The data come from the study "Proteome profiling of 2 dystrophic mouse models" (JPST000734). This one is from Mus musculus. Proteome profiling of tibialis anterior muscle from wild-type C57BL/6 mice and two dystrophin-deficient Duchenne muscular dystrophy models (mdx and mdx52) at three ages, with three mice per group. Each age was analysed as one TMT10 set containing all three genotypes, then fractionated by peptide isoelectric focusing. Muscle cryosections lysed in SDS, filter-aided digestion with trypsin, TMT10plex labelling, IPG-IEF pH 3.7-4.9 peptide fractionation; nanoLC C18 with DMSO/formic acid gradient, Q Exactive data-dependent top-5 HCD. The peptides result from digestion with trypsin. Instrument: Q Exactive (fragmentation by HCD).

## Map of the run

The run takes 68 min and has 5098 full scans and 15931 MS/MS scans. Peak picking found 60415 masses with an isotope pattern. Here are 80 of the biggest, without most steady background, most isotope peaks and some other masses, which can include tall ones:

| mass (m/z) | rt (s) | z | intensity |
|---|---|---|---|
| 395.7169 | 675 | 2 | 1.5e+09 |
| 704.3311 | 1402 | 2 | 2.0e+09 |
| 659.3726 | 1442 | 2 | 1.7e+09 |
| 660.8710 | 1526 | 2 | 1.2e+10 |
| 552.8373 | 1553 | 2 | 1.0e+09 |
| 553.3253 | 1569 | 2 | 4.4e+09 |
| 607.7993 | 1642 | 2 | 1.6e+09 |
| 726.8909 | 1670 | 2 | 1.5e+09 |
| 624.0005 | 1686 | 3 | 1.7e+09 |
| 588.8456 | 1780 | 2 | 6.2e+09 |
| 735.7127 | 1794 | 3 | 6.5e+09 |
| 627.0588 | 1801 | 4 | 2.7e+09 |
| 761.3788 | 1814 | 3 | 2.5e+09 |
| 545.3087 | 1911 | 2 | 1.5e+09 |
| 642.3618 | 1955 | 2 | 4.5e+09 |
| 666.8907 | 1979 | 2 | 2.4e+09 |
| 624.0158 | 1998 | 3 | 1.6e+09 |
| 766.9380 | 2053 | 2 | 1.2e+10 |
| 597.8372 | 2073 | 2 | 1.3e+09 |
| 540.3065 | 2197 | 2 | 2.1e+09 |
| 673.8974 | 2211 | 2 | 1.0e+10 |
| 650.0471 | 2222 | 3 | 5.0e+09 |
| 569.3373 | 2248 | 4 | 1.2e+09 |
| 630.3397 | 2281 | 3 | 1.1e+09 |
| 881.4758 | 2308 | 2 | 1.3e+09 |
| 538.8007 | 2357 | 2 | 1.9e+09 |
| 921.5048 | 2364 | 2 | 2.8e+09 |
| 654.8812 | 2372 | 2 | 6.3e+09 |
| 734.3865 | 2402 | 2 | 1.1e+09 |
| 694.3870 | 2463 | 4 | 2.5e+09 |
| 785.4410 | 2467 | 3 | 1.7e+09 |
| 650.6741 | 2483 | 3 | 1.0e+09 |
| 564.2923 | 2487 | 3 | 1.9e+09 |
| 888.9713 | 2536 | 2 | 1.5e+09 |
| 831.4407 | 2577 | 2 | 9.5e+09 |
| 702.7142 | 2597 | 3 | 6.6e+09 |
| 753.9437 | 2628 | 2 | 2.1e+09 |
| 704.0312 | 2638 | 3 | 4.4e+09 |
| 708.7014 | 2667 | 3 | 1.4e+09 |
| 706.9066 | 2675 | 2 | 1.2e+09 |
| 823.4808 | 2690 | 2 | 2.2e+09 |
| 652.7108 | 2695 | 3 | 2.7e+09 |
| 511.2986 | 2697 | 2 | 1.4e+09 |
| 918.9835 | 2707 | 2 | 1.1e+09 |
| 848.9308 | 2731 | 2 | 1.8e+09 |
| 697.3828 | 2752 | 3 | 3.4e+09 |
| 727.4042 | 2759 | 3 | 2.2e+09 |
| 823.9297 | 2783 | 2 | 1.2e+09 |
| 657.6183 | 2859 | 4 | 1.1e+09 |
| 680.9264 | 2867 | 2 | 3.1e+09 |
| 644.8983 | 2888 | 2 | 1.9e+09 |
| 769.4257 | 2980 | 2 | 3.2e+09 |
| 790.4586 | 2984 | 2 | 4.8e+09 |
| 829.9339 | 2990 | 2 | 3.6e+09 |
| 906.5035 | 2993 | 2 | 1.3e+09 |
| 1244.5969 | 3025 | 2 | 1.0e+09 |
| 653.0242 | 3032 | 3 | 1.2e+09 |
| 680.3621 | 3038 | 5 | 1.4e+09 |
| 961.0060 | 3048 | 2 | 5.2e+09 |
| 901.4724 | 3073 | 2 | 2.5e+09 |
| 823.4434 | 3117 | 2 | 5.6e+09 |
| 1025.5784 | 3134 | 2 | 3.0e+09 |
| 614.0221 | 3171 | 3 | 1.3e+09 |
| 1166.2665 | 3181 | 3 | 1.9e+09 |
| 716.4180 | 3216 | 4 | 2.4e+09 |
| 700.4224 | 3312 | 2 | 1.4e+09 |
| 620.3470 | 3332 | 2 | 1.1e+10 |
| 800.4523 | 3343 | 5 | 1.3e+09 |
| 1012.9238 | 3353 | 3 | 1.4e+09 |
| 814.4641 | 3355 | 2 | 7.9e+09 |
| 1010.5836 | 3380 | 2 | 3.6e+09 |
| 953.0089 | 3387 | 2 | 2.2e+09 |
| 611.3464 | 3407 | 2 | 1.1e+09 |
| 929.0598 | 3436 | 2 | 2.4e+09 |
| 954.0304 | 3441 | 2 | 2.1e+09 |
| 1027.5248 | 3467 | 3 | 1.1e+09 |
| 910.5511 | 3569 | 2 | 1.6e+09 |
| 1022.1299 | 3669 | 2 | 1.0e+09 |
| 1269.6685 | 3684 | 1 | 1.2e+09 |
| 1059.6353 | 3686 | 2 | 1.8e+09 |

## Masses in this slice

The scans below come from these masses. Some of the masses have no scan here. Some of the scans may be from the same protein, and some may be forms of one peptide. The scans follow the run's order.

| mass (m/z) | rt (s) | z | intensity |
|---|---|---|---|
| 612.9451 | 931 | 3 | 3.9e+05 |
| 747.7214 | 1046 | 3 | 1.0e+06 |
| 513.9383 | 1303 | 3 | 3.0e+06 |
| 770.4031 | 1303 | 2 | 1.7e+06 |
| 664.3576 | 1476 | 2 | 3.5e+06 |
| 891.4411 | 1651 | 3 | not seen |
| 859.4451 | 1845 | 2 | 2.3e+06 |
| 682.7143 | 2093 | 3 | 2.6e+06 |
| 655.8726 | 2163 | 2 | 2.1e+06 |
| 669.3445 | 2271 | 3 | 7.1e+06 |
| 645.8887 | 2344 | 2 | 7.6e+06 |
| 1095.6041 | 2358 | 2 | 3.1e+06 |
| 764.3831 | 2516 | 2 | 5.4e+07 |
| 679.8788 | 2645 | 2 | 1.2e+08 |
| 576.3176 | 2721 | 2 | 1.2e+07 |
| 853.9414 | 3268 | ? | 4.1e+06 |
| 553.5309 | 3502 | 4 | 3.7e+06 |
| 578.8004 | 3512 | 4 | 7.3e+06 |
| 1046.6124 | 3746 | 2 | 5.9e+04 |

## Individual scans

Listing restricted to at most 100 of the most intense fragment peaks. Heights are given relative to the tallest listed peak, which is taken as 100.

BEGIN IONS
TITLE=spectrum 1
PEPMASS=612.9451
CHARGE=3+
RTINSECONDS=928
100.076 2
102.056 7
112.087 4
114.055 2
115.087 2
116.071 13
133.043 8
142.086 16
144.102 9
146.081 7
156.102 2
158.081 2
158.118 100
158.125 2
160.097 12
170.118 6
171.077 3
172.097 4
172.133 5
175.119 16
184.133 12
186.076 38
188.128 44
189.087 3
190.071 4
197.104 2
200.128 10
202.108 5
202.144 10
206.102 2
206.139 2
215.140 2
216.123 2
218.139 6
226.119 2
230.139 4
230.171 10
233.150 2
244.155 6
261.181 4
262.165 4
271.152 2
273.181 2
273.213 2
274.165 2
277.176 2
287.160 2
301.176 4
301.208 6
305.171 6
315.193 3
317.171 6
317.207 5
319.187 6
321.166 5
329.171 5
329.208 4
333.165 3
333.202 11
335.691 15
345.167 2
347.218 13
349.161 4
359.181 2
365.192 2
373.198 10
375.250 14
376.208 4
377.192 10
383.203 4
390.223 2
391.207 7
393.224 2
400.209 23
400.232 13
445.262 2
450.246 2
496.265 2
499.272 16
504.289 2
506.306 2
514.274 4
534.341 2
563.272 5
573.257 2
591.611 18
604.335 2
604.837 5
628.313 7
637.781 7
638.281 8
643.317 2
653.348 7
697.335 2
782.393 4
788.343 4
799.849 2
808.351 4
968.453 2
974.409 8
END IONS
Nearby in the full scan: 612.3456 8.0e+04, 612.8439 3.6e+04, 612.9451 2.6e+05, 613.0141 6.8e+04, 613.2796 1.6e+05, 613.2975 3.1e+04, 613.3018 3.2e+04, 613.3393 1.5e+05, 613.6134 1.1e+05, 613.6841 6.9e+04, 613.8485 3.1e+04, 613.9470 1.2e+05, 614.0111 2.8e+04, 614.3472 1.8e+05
Top hit: [TMT6plex]-AM[Oxidation]DEC[Carbamidomethyl]ADEGGRPQR
How sure: secure
Matched peaks: imm E (102.056), imm R-NH3 (112.087), imm C(cam) (133.043), y1+ (175.119), intact tag (230.171), a1+ (273.213), b1+ (301.208), y6++ (335.691), y3-NH3+ (383.203), y7-H2O++ (391.207), y7++ (400.209), y3+ (400.232), b3-CH4SO+ (499.272), b3+ (563.272), y10++ (573.257), p-CH4SO+++ (591.611), b4-CH4SO+ (628.313), y11++ (637.781), y11++ M+1 (638.281), y6-NH3+ (653.348), y7-NH3+ (782.393), b5-CH4SO+ (788.343), y9-NH3+ (968.453), b7-CH4SO+ (974.409)

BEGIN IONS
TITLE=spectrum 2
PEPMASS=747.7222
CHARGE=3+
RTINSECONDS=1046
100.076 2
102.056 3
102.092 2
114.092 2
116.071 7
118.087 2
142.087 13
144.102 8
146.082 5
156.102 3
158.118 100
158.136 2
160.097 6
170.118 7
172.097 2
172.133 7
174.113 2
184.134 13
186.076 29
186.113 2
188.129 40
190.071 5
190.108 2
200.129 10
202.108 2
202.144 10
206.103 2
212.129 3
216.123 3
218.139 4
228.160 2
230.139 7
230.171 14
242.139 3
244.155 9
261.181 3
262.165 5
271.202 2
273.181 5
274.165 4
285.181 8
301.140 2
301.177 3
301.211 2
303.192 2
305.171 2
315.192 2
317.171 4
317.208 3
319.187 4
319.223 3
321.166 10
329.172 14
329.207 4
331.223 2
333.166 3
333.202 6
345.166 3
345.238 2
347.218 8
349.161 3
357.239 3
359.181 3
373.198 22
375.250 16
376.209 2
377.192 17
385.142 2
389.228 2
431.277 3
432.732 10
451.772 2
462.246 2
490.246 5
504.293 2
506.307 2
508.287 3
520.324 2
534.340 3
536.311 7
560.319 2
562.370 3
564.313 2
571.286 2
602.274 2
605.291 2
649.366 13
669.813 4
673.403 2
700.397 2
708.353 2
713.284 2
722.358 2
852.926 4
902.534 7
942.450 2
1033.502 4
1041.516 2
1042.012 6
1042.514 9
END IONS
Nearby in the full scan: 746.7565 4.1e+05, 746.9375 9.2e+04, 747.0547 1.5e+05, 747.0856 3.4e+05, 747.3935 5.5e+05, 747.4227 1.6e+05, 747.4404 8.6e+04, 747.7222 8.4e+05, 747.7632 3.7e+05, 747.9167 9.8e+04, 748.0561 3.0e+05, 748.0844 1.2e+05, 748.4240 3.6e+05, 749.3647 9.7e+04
Top hit: [TMT6plex]-AK[TMT6plex]EDETEDRGDC[Carbamidomethyl]K[TMT6plex] as its M+1 isotope
How sure: favoured
Matched peaks: imm E (102.056), intact tag (230.171), b1+ (301.211), y5++ (432.732), b4++ (451.772), y6++ (490.246), y2+ (536.311), y8++ (605.291), y9++ (669.813), y4+ (708.353), b11++ (852.926), b4+ (902.534)

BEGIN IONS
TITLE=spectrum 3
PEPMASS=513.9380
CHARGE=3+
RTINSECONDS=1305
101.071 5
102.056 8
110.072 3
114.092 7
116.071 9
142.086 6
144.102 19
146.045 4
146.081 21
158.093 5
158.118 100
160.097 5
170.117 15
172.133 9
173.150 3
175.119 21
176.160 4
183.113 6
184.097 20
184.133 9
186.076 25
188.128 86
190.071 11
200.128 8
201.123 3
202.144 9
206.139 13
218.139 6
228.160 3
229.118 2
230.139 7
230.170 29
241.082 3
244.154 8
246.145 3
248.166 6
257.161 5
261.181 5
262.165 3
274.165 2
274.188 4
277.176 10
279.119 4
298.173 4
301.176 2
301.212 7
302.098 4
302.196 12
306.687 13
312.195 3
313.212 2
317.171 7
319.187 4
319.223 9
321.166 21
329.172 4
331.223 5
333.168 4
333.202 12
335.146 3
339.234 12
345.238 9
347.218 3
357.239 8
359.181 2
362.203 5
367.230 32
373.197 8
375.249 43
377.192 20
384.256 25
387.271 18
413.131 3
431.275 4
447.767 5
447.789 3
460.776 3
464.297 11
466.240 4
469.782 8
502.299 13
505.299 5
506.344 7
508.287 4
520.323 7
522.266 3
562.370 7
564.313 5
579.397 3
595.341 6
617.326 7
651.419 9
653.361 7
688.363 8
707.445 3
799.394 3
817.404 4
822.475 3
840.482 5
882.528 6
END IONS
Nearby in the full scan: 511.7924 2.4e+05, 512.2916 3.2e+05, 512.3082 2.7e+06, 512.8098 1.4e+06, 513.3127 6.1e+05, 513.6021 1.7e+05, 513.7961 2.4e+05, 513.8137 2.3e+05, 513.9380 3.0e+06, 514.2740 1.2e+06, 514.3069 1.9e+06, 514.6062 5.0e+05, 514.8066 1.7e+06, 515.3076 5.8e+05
Top hit: [TMT6plex]-HK[Succinyl]QEADDIVR
How sure: probable
Matched peaks: imm Q (101.071), imm E (102.056), imm H (110.072), y1-NH3+ (158.093), y1+ (175.119), intact tag (230.170), y2-NH3+ (257.161), y2+ (274.188), b2++ (298.173), a1+ (339.234), b3++ (362.203), b1+ (367.230), y3+ (387.271), y4+ (502.299), b2+ (595.341), y5+ (617.326), y6+ (688.363), y7-H2O+ (799.394), y7+ (817.404)

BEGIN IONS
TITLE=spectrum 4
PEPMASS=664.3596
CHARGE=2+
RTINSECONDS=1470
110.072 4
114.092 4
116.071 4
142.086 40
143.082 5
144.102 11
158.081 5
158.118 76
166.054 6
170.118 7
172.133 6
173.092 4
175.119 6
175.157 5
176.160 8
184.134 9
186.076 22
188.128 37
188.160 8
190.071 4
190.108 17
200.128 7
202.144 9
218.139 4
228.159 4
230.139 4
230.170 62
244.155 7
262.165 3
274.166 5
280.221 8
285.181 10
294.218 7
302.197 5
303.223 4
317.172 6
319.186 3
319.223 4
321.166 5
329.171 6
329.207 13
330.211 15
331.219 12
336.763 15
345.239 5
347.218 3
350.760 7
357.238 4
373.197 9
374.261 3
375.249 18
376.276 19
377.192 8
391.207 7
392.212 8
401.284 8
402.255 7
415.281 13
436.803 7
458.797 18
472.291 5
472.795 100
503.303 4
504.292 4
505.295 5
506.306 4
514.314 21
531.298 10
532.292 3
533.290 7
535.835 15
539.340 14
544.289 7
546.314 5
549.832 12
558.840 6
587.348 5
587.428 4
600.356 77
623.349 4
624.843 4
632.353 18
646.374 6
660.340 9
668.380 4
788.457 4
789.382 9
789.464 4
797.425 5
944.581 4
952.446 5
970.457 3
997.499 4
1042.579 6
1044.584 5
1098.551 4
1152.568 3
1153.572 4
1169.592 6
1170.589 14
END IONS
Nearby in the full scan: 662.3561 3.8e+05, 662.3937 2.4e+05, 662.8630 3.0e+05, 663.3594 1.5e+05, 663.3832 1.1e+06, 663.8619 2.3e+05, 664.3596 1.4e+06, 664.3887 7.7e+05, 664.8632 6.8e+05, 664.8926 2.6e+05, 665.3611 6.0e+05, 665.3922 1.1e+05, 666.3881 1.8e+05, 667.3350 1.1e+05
Top hit: [TMT6plex]-TAEEEYK[TMT6plex]
How sure: probable
Matched peaks: intact tag (230.170), a1+ (303.223), b1+ (331.219), a2+ (374.261), y1+ (376.276), b2+ (402.255), a3+ (503.303), b3+ (531.298), y2+ (539.340), b4+ (660.340), y3+ (668.380), b5+ (789.382), y4+ (797.425), b6+ (952.446), y6+ (997.499)

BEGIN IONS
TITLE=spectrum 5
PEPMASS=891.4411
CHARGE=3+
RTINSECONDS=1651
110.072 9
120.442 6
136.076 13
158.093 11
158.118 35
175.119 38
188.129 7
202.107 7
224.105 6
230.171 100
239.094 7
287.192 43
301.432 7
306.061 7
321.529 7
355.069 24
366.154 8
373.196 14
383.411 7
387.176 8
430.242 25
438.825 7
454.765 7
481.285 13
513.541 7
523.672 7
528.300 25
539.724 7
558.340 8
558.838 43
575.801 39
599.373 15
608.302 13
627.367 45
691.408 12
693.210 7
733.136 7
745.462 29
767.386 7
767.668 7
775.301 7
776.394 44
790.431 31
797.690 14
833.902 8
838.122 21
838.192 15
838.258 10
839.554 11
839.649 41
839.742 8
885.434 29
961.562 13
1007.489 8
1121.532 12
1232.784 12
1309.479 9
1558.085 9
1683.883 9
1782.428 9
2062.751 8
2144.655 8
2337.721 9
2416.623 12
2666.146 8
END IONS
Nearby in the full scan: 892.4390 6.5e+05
Top hit: [TMT6plex]-GPGSVYTDDGSETSESSK[TMT6plex]PASR
How sure: probable
Matched peaks: imm Y (136.076), y1-NH3+ (158.093), y1+ (175.119), intact tag (230.171), b1+ (287.192), y4+ (430.242), y7++ (481.285), b4+ (528.300), a5+ (599.373), b5+ (627.367), y13-H2O++ (767.386), y13++ (776.394), b6+ (790.431), y14++ (833.902), p-H2O+++ (885.434), y7+ (961.562), b9+ (1121.532)

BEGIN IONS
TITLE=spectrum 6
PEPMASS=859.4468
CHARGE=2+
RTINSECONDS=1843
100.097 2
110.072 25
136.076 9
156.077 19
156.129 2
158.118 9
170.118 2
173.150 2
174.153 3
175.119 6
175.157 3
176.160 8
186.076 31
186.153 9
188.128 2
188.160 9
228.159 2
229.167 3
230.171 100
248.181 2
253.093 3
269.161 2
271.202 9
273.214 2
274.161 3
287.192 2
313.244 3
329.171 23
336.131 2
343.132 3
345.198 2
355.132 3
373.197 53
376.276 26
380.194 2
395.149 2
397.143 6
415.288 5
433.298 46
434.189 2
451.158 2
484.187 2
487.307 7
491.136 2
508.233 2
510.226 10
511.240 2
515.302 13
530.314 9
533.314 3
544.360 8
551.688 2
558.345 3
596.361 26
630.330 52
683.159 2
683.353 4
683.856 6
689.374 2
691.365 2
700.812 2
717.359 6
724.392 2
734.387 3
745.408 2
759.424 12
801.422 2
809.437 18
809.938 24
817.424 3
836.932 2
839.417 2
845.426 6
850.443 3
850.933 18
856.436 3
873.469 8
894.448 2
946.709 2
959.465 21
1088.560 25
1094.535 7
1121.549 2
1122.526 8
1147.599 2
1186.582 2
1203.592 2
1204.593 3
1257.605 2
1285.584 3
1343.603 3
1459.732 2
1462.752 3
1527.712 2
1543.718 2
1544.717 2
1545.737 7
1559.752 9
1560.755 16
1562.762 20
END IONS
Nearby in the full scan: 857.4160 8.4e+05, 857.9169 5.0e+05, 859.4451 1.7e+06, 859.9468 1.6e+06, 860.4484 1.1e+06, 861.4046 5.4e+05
Top hit: [TMT6plex]-GK[Succinyl]DSQNYYGK[TMT6plex]
How sure: probable
Matched peaks: imm Y (136.076), intact tag (230.171), b1+ (287.192), y1+ (376.276), y2-H2O+ (415.288), y2+ (433.298), a2+ (487.307), b2+ (515.302), y3+ (596.361), b3+ (630.330), b4+ (717.359), y4+ (759.424), a5+ (817.424), b5+ (845.426), p-H2O++ (850.443), p-NH3++ (850.933), y5-NH3+ (856.436), y5+ (873.469), b6+ (959.465), y7+ (1088.560), a7+ (1094.535), b7+ (1122.526), y8+ (1203.592), b8+ (1285.584)

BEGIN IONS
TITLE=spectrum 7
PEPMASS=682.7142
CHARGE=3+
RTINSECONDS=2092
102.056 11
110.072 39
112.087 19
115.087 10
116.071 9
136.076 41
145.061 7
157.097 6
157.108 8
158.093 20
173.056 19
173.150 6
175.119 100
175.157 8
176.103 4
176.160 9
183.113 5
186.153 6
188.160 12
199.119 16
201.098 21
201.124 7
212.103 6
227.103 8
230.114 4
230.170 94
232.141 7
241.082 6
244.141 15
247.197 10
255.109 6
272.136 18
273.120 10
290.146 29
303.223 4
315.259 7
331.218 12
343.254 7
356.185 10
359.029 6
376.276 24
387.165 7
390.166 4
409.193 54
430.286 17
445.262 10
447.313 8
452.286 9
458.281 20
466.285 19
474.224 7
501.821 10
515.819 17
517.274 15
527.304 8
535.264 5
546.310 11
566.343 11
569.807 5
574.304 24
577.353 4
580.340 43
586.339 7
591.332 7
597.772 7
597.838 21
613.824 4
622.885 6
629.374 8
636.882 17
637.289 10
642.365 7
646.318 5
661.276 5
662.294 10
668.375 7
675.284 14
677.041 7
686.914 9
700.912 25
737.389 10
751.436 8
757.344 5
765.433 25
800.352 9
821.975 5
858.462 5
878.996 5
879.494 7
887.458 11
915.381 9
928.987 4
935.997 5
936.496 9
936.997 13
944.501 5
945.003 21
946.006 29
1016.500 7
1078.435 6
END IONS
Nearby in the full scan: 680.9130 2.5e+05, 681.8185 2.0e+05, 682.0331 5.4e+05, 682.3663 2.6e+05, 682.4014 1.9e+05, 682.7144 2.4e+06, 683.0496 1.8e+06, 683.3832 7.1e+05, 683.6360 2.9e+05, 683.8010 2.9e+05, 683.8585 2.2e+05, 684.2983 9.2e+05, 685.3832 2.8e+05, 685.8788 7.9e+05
Top hit: [TMT6plex]-TNEK[TMT6plex]VELQELNDR
How sure: secure
Matched peaks: imm E (102.056), imm R-NH3 (112.087), y1-H2O+ (157.108), y1-NH3+ (158.093), y1+ (175.119), intact tag (230.170), y2-H2O+ (272.136), y2-NH3+ (273.120), y2+ (290.146), a1+ (303.223), b1+ (331.218), y3-NH3+ (387.165), b2+ (445.262), b4++ (466.285), b5++ (515.819), y4+ (517.274), a3+ (546.310), b3+ (574.304), b6++ (580.340), b7++ (636.882), y5+ (646.318), p-NH3+++ (677.041), b8++ (700.912), y6-NH3+ (757.344), b9++ (765.433), b10++ (821.975), y12++ (858.462), b11++ (878.996), b11++ M+1 (879.494), y7+ (887.458), y8+ (1016.500)

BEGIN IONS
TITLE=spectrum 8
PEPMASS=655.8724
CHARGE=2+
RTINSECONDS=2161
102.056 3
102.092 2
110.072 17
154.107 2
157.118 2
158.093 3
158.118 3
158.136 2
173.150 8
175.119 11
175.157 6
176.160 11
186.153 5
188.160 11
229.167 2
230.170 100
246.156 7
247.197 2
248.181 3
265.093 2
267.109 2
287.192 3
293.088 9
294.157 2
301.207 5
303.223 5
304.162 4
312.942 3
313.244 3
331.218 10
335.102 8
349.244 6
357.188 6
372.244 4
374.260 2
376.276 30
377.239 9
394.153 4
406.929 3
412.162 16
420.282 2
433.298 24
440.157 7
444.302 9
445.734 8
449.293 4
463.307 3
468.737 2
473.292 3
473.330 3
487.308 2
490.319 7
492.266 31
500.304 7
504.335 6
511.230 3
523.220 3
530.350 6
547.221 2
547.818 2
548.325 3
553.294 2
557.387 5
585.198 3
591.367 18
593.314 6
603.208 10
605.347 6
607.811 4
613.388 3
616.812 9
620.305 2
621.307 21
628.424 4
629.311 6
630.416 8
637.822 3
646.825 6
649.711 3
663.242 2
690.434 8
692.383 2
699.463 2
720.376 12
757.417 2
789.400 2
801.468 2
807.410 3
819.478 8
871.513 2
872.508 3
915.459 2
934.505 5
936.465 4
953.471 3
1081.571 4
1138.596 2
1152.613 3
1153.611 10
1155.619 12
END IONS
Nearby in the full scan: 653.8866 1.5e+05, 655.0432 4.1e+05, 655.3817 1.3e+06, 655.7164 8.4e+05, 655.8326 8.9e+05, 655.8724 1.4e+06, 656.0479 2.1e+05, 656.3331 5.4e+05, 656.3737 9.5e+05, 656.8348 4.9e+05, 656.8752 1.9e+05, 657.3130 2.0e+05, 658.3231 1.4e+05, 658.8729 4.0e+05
Top hit: [TMT6plex]-FN[Deamidated]EVSQK[TMT6plex]
How sure: secure
Matched peaks: imm E (102.056), intact tag (230.170), a1+ (349.244), y1+ (376.276), b1+ (377.239), y2-NH3+ (487.308), b2+ (492.266), y2+ (504.335), y3+ (591.367), a3+ (593.314), b3+ (621.307), y4+ (690.434), a4+ (692.383), b4+ (720.376), b5-H2O+ (789.400), y5-H2O+ (801.468), b5+ (807.410), y5+ (819.478), y6+ (934.505)

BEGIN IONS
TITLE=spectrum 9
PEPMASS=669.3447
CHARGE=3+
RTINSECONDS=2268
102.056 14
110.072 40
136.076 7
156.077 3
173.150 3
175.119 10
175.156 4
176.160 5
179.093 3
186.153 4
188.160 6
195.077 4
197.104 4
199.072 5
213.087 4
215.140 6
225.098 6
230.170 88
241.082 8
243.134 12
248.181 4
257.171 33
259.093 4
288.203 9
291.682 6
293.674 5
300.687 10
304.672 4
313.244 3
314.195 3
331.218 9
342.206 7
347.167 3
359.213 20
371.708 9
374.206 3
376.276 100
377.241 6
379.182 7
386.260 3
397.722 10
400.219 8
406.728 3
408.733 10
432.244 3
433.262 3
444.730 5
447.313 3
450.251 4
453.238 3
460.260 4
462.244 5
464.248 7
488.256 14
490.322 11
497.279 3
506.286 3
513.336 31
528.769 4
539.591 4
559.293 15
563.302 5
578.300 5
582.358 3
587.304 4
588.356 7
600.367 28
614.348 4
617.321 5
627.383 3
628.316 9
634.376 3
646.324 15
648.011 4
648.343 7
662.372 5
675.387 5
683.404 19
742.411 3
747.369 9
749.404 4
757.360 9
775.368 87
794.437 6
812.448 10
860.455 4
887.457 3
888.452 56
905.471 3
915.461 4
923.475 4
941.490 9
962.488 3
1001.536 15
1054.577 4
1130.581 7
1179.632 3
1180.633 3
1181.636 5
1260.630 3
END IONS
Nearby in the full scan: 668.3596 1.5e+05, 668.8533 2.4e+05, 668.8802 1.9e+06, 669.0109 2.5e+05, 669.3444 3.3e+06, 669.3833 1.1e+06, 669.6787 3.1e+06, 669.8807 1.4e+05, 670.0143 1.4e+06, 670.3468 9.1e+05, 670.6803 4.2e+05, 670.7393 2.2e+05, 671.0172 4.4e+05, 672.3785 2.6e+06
Top hit: [TMT6plex]-EEASEILEEM[Oxidation]SHK[TMT6plex]
How sure: secure
Matched peaks: imm E (102.056), imm H (110.072), SH-CO internal (197.104), EI-CO internal (215.140), SH internal (225.098), intact tag (230.170), EE-H2O internal (241.082), EI internal (243.134), y2++ (257.171), EE internal (259.093), y3-H2O++ (291.682), y3++ (300.687), a1+ (331.218), y4-CH4SO++ (342.206), b1+ (359.213), y4++ (374.206), y1+ (376.276), a2+ (460.260), b2+ (488.256), y2+ (513.336), b3+ (559.293), y3-H2O+ (582.358), y3+ (600.367), b4-H2O+ (628.316), b4+ (646.324), p-CH4SO+++ (648.011), p-CH4SO+++ M+1 (648.343), y4-CH4SO+ (683.404), a5+ (747.369), b5-H2O+ (757.360), b5+ (775.368), y5-CH4SO+ (812.448), a6+ (860.455), b6+ (888.452), y6-CH4SO+ (941.490), b7+ (1001.536), y7-CH4SO+ (1054.577), b8+ (1130.581)

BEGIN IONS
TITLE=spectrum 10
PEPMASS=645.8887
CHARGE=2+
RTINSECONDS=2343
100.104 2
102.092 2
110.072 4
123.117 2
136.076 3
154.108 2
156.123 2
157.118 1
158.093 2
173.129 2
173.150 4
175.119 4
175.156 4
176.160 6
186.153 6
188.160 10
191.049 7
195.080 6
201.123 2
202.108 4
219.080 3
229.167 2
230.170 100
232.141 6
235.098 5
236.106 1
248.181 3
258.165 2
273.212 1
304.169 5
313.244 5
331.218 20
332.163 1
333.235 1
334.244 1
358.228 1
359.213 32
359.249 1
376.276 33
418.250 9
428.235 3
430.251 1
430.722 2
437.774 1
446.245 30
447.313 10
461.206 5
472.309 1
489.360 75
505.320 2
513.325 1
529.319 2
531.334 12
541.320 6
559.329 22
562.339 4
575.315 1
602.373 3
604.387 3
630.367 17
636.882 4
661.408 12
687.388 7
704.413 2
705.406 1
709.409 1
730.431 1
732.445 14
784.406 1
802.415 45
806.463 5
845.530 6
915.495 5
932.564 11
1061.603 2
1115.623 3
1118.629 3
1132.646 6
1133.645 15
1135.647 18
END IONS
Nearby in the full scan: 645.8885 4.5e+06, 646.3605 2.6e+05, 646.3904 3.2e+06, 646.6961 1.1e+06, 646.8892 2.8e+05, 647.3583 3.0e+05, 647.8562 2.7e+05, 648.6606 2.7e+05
Top hit: [TMT6plex]-ESLAGDLK[TMT6plex]
How sure: secure
Matched peaks: SL-CO internal (173.129), SL internal (201.123), intact tag (230.170), a1+ (331.218), b1+ (359.213), y1-NH3+ (359.249), y1+ (376.276), a2+ (418.250), b2-H2O+ (428.235), b2+ (446.245), y2+ (489.360), a3+ (531.334), b3-H2O+ (541.320), b3+ (559.329), a4+ (602.373), y3+ (604.387), b4+ (630.367), p-H2O++ (636.882), y4+ (661.408), b5+ (687.388), y5+ (732.445), b6-H2O+ (784.406), b6+ (802.415), y6+ (845.530), b7+ (915.495), y7+ (932.564)

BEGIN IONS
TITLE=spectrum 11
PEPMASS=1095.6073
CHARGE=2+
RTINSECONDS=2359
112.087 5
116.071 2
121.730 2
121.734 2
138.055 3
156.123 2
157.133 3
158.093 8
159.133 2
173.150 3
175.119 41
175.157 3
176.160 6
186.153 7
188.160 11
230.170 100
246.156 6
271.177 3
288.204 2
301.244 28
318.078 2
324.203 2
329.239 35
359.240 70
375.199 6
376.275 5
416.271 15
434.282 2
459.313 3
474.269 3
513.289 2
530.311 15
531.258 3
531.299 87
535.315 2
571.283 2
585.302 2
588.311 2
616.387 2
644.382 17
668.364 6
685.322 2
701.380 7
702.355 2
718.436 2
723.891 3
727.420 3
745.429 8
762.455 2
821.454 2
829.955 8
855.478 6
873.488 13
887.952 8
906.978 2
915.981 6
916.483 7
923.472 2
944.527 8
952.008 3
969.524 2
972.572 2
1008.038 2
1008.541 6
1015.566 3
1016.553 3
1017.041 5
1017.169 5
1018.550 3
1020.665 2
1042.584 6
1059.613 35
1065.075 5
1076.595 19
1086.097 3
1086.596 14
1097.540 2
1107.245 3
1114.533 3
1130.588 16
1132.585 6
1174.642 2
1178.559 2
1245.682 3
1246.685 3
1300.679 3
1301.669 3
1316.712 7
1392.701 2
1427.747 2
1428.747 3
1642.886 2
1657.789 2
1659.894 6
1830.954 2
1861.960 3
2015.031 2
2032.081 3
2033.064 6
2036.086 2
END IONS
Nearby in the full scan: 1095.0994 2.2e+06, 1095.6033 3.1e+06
Top hit: [TMT6plex]-VSDLTQAAN[Deamidated]K[TMT6plex]NNDALR as its M+1 isotope
How sure: probable
Matched peaks: imm R-NH3 (112.087), y1-NH3+ (158.093), y1+ (175.119), intact tag (230.170), y2-NH3+ (271.177), y2+ (288.204), a1+ (301.244), b1+ (329.239), y3+ (359.240), b2+ (416.271), y4+ (474.269), b3-H2O+ (513.289), b3+ (531.299), y5-NH3+ (571.283), y5+ (588.311), a4+ (616.387), b4+ (644.382), y6-NH3+ (685.322), N[Deamidated]K[TMT6plex]NN internal (701.380), y6+ (702.355), b5-H2O+ (727.420), b5+ (745.429), y13++ (829.955), b6-H2O+ (855.478), b6+ (873.488), b13-H2O++ (906.978), b13++ (915.981), b13++ M+1 (916.483), b7+ (944.527), b15++ (1008.038), b15++ M+1 (1008.541), b8+ (1015.566), y7-NH3+ (1042.584), y7+ (1059.613), p-H2O++ (1086.097), p-NH3++ (1086.596), b9+ (1130.588), y8+ (1174.642), y9+ (1245.682), y9+ M+1 (1246.685), y10+ (1316.712), y11-NH3+ (1427.747), y11-NH3+ M+1 (1428.747), b13+ (1830.954)

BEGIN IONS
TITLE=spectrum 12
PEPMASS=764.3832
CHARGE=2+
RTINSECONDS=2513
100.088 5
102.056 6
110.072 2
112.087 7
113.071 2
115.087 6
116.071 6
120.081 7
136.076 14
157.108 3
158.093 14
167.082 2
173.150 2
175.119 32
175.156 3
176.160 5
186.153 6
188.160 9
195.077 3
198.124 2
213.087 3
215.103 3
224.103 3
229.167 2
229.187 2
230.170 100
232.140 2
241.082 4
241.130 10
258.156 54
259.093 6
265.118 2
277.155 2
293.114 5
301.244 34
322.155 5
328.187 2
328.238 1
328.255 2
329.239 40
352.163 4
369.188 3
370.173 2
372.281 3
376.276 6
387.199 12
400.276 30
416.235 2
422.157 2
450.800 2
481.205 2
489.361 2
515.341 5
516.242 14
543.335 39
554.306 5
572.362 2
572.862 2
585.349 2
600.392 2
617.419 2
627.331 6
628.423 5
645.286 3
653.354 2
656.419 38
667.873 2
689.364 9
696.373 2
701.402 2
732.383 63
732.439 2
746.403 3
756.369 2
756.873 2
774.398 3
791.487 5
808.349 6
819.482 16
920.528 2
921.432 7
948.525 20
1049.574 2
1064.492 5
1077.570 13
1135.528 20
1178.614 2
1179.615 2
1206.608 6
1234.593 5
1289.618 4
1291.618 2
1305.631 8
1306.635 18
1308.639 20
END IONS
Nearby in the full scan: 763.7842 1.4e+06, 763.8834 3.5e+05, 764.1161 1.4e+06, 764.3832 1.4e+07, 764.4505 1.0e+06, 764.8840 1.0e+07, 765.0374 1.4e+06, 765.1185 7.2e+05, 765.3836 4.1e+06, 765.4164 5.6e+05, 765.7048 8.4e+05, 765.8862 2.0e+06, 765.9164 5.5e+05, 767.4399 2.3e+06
Top hit: [TMT6plex]-VAE[Methyl]LYEEEM[Oxidation]R
How sure: probable
Matched peaks: imm E (102.056), imm R-NH3 (112.087), imm Y (136.076), y1-H2O+ (157.108), y1-NH3+ (158.093), y1+ (175.119), intact tag (230.170), y2-CH4SO+ (258.156), a1+ (301.244), y2+ (322.155), AE[Methyl]L internal (328.187), b1+ (329.239), a2+ (372.281), y3-CH4SO+ (387.199), b2+ (400.276), YEE internal (422.157), a3+ (515.341), y4-CH4SO+ (516.242), b3+ (543.335), a4+ (628.423), y5-CH4SO+ (645.286), b4+ (656.419), p-CH4SO++ (732.383), a5+ (791.487), y6-CH4SO+ (808.349), b5+ (819.482), a6+ (920.528), y7-CH4SO+ (921.432), b6+ (948.525), a7+ (1049.574), y8-CH4SO+ (1064.492), b7+ (1077.570), y9-CH4SO+ (1135.528), a8+ (1178.614), a8+ M+1 (1179.615), b8+ (1206.608)

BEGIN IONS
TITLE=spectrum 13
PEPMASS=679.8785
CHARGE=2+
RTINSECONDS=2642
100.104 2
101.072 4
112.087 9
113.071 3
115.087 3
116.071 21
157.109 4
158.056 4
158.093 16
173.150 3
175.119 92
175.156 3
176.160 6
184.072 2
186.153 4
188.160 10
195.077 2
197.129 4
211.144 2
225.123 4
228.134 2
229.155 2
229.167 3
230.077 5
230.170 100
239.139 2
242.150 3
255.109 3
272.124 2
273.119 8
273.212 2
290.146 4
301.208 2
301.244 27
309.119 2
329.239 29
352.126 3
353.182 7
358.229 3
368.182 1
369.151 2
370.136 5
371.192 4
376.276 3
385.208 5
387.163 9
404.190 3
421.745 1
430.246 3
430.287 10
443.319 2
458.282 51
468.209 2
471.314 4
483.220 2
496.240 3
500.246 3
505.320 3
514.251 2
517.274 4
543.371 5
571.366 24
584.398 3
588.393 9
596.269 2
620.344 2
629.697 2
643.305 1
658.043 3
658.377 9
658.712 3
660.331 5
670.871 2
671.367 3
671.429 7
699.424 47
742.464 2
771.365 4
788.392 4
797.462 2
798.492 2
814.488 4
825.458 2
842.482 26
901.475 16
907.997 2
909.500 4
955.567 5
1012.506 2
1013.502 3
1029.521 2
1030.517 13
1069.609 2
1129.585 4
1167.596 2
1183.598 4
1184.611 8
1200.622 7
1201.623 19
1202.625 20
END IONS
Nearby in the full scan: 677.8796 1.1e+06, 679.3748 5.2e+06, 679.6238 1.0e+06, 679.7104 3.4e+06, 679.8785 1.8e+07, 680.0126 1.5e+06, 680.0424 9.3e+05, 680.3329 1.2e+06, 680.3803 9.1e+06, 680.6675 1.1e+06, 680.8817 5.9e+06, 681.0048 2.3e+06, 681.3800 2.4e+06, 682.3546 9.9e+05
Relative to scan 7, the neutral mass is about 687.38 Da lighter. Recurring here: scan 7's y1+, y2+ and y4+.
Top hit: [TMT6plex]-VELQE[Methyl]LNDR
How sure: probable
Matched peaks: imm Q (101.072), imm R-NH3 (112.087), y1-H2O+ (157.109), y1-NH3+ (158.093), y1+ (175.119), LN internal (228.134), ND internal (230.077), intact tag (230.170), LQ internal (242.150), QE[Methyl] internal (272.124), y2-NH3+ (273.119), y2+ (290.146), a1+ (301.244), b1+ (329.239), ELQ-H2O internal (353.182), ELQ internal (371.192), LQE[Methyl] internal (385.208), y3-NH3+ (387.163), y3+ (404.190), a2+ (430.287), b2+ (458.282), y4-NH3+ (500.246), ELQE[Methyl] internal (514.251), y4+ (517.274), a3+ (543.371), b3+ (571.366), y5-NH3+ (643.305), y5+ (660.331), p-H2O++ (670.871), p-NH3++ (671.367), a4+ (671.429), b4+ (699.424), y6-NH3+ (771.365), y6+ (788.392), a5+ (814.488), b5-NH3+ (825.458), b5+ (842.482), y7+ (901.475), b6+ (955.567), y8-H2O+ (1012.506), y8+ (1030.517), b7+ (1069.609)

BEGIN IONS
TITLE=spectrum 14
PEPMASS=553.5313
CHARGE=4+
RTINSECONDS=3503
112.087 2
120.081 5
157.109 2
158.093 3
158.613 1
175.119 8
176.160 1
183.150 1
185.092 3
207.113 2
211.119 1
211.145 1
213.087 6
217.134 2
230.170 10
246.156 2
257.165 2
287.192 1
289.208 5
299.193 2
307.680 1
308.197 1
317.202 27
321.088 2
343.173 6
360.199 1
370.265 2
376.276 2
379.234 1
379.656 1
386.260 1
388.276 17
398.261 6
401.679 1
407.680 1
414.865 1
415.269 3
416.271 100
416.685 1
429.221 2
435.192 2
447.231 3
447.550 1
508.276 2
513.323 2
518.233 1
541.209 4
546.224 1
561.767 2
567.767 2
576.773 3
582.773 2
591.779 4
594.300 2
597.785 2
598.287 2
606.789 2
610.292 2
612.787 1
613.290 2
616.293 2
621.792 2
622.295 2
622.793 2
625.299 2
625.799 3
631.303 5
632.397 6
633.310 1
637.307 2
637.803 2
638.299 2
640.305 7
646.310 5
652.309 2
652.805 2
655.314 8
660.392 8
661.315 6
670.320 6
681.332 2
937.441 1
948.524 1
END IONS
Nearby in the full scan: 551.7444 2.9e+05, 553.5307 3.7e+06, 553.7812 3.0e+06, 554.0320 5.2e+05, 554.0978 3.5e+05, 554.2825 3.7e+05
Top hit: [TMT6plex]-SVPFPDPPLAEISFSNAR with a calcium ion in place of two protons (+37.947 Da) (unlocalised)
How sure: probable
Matched peaks: imm R-NH3 (112.087), imm F (120.081), y1-H2O+ (157.109), y1-NH3+ (158.093), y1+ (175.119), PL-CO internal (183.150), PD-CO internal (185.092), PL internal (211.145), PD internal (213.087), intact tag (230.170), y2+ (246.156), a1+ (289.208), PPL internal (308.197), b1+ (317.202), y3-NH3+ (343.173), y3+ (360.199), PPLA internal (379.234), a2+ (388.276), b2-H2O+ (398.261), b2+ (416.271), y4-H2O+ (429.221), y4+ (447.231), b3+ (513.323), PPLAE[Cation:Ca] internal (546.224), y5+ (594.300), y11-H2O++ (612.787), y11-H2O++ M+1 (613.290), y11++ (621.792), y11++ M+1 (622.295), y11++ M+2 (622.793), a4+ (632.397), b4+ (660.392), y12-H2O++ (661.315), y12++ (670.320), y6+ (681.332)

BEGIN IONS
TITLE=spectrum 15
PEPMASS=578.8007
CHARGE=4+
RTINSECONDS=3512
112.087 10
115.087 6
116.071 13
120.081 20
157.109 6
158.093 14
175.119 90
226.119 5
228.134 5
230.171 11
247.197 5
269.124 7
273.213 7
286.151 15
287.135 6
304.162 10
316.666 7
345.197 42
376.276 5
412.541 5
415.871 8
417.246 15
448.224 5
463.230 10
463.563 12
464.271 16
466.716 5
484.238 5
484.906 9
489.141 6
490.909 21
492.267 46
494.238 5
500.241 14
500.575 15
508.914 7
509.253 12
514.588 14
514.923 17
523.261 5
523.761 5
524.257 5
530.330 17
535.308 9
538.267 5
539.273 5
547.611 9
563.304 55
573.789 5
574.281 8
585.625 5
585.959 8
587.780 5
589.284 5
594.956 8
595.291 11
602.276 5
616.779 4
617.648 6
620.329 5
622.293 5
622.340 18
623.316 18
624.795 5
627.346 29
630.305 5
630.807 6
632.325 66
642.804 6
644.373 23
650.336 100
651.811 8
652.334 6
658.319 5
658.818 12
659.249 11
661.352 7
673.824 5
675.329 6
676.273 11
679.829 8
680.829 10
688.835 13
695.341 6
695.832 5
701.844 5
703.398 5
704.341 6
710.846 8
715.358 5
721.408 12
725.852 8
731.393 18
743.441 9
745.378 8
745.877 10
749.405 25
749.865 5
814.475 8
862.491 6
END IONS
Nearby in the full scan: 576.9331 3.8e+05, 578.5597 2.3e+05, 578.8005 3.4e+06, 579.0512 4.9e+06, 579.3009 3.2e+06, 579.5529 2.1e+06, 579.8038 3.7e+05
Top hit: no confident match

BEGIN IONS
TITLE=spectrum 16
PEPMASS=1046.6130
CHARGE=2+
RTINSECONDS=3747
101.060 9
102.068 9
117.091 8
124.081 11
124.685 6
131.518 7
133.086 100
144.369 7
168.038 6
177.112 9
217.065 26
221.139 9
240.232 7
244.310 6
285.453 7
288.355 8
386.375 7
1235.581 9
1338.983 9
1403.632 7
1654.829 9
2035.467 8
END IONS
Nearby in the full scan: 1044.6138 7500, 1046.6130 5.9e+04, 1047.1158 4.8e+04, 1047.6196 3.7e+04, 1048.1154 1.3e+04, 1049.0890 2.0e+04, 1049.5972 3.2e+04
Top hit: unidentified

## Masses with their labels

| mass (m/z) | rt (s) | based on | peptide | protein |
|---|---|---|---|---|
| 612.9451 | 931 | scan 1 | [TMT6plex]-AM[Oxidation]DEC[Carbamidomethyl]ADEGGRPQR | Lamc1 |
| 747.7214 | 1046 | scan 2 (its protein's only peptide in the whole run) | [TMT6plex]-AK[TMT6plex]EDETEDRGDC[Carbamidomethyl]K[TMT6plex] as its M+1 isotope (uncertain) | Tp53bp1, if the peptide is right (rests on one peptide) |
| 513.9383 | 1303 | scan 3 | [TMT6plex]-HK[Succinyl]QEADDIVR | Lamc1 |
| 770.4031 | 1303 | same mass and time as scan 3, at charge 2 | [TMT6plex]-HK[Succinyl]QEADDIVR | Lamc1 |
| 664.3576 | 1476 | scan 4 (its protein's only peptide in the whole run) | [TMT6plex]-TAEEEYK[TMT6plex] | Rock1 (rests on one peptide) |
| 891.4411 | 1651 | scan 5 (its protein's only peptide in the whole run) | [TMT6plex]-GPGSVYTDDGSETSESSK[TMT6plex]PASR | Uncharacterized protein C4orf54 homolog (E0CYV9) (rests on one peptide) |
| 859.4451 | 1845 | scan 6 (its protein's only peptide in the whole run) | [TMT6plex]-GK[Succinyl]DSQNYYGK[TMT6plex] | Slc44a2 (rests on one peptide) |
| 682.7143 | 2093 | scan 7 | [TMT6plex]-TNEK[TMT6plex]VELQELNDR | Des (or a close relative) |
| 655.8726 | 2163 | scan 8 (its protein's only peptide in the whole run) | [TMT6plex]-FN[Deamidated]EVSQK[TMT6plex] | Fbn1 (rests on one peptide) |
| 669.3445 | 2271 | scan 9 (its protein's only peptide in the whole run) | [TMT6plex]-EEASEILEEM[Oxidation]SHK[TMT6plex] | Gnpat (rests on one peptide) |
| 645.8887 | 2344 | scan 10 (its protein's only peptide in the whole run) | [TMT6plex]-ESLAGDLK[TMT6plex] | Wdsub1 (rests on one peptide) |
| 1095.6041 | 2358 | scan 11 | [TMT6plex]-VSDLTQAAN[Deamidated]K[TMT6plex]NNDALR as its M+1 isotope | Des |
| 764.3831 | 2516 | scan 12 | [TMT6plex]-VAE[Methyl]LYEEEM[Oxidation]R | Des |
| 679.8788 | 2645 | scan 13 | [TMT6plex]-VELQE[Methyl]LNDR | Des (or a close relative) |
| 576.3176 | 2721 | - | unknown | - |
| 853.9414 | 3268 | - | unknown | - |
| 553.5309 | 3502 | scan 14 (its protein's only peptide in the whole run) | [TMT6plex]-SVPFPDPPLAEISFSNAR and a calcium ion in place of two protons (+37.947 Da), position not fixed by the fragments | Naca (rests on one peptide) |
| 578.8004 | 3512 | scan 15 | unknown | - |
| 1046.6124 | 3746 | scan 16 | unknown | - |

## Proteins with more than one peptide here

- Scans 1 and 3: 2 peptides of Laminin subunit gamma-1 (Lamc1, P02468). These scans cover residues 34-47 and 1188-1197 of its 1607 residues.
- Scans 7, 11, 12 and 13: 4 peptides of Desmin (Des, P31001). These scans cover residues 105-117, 150-159 and 299-314 of its 469 residues. 2 of the peptides could also come from a close relative.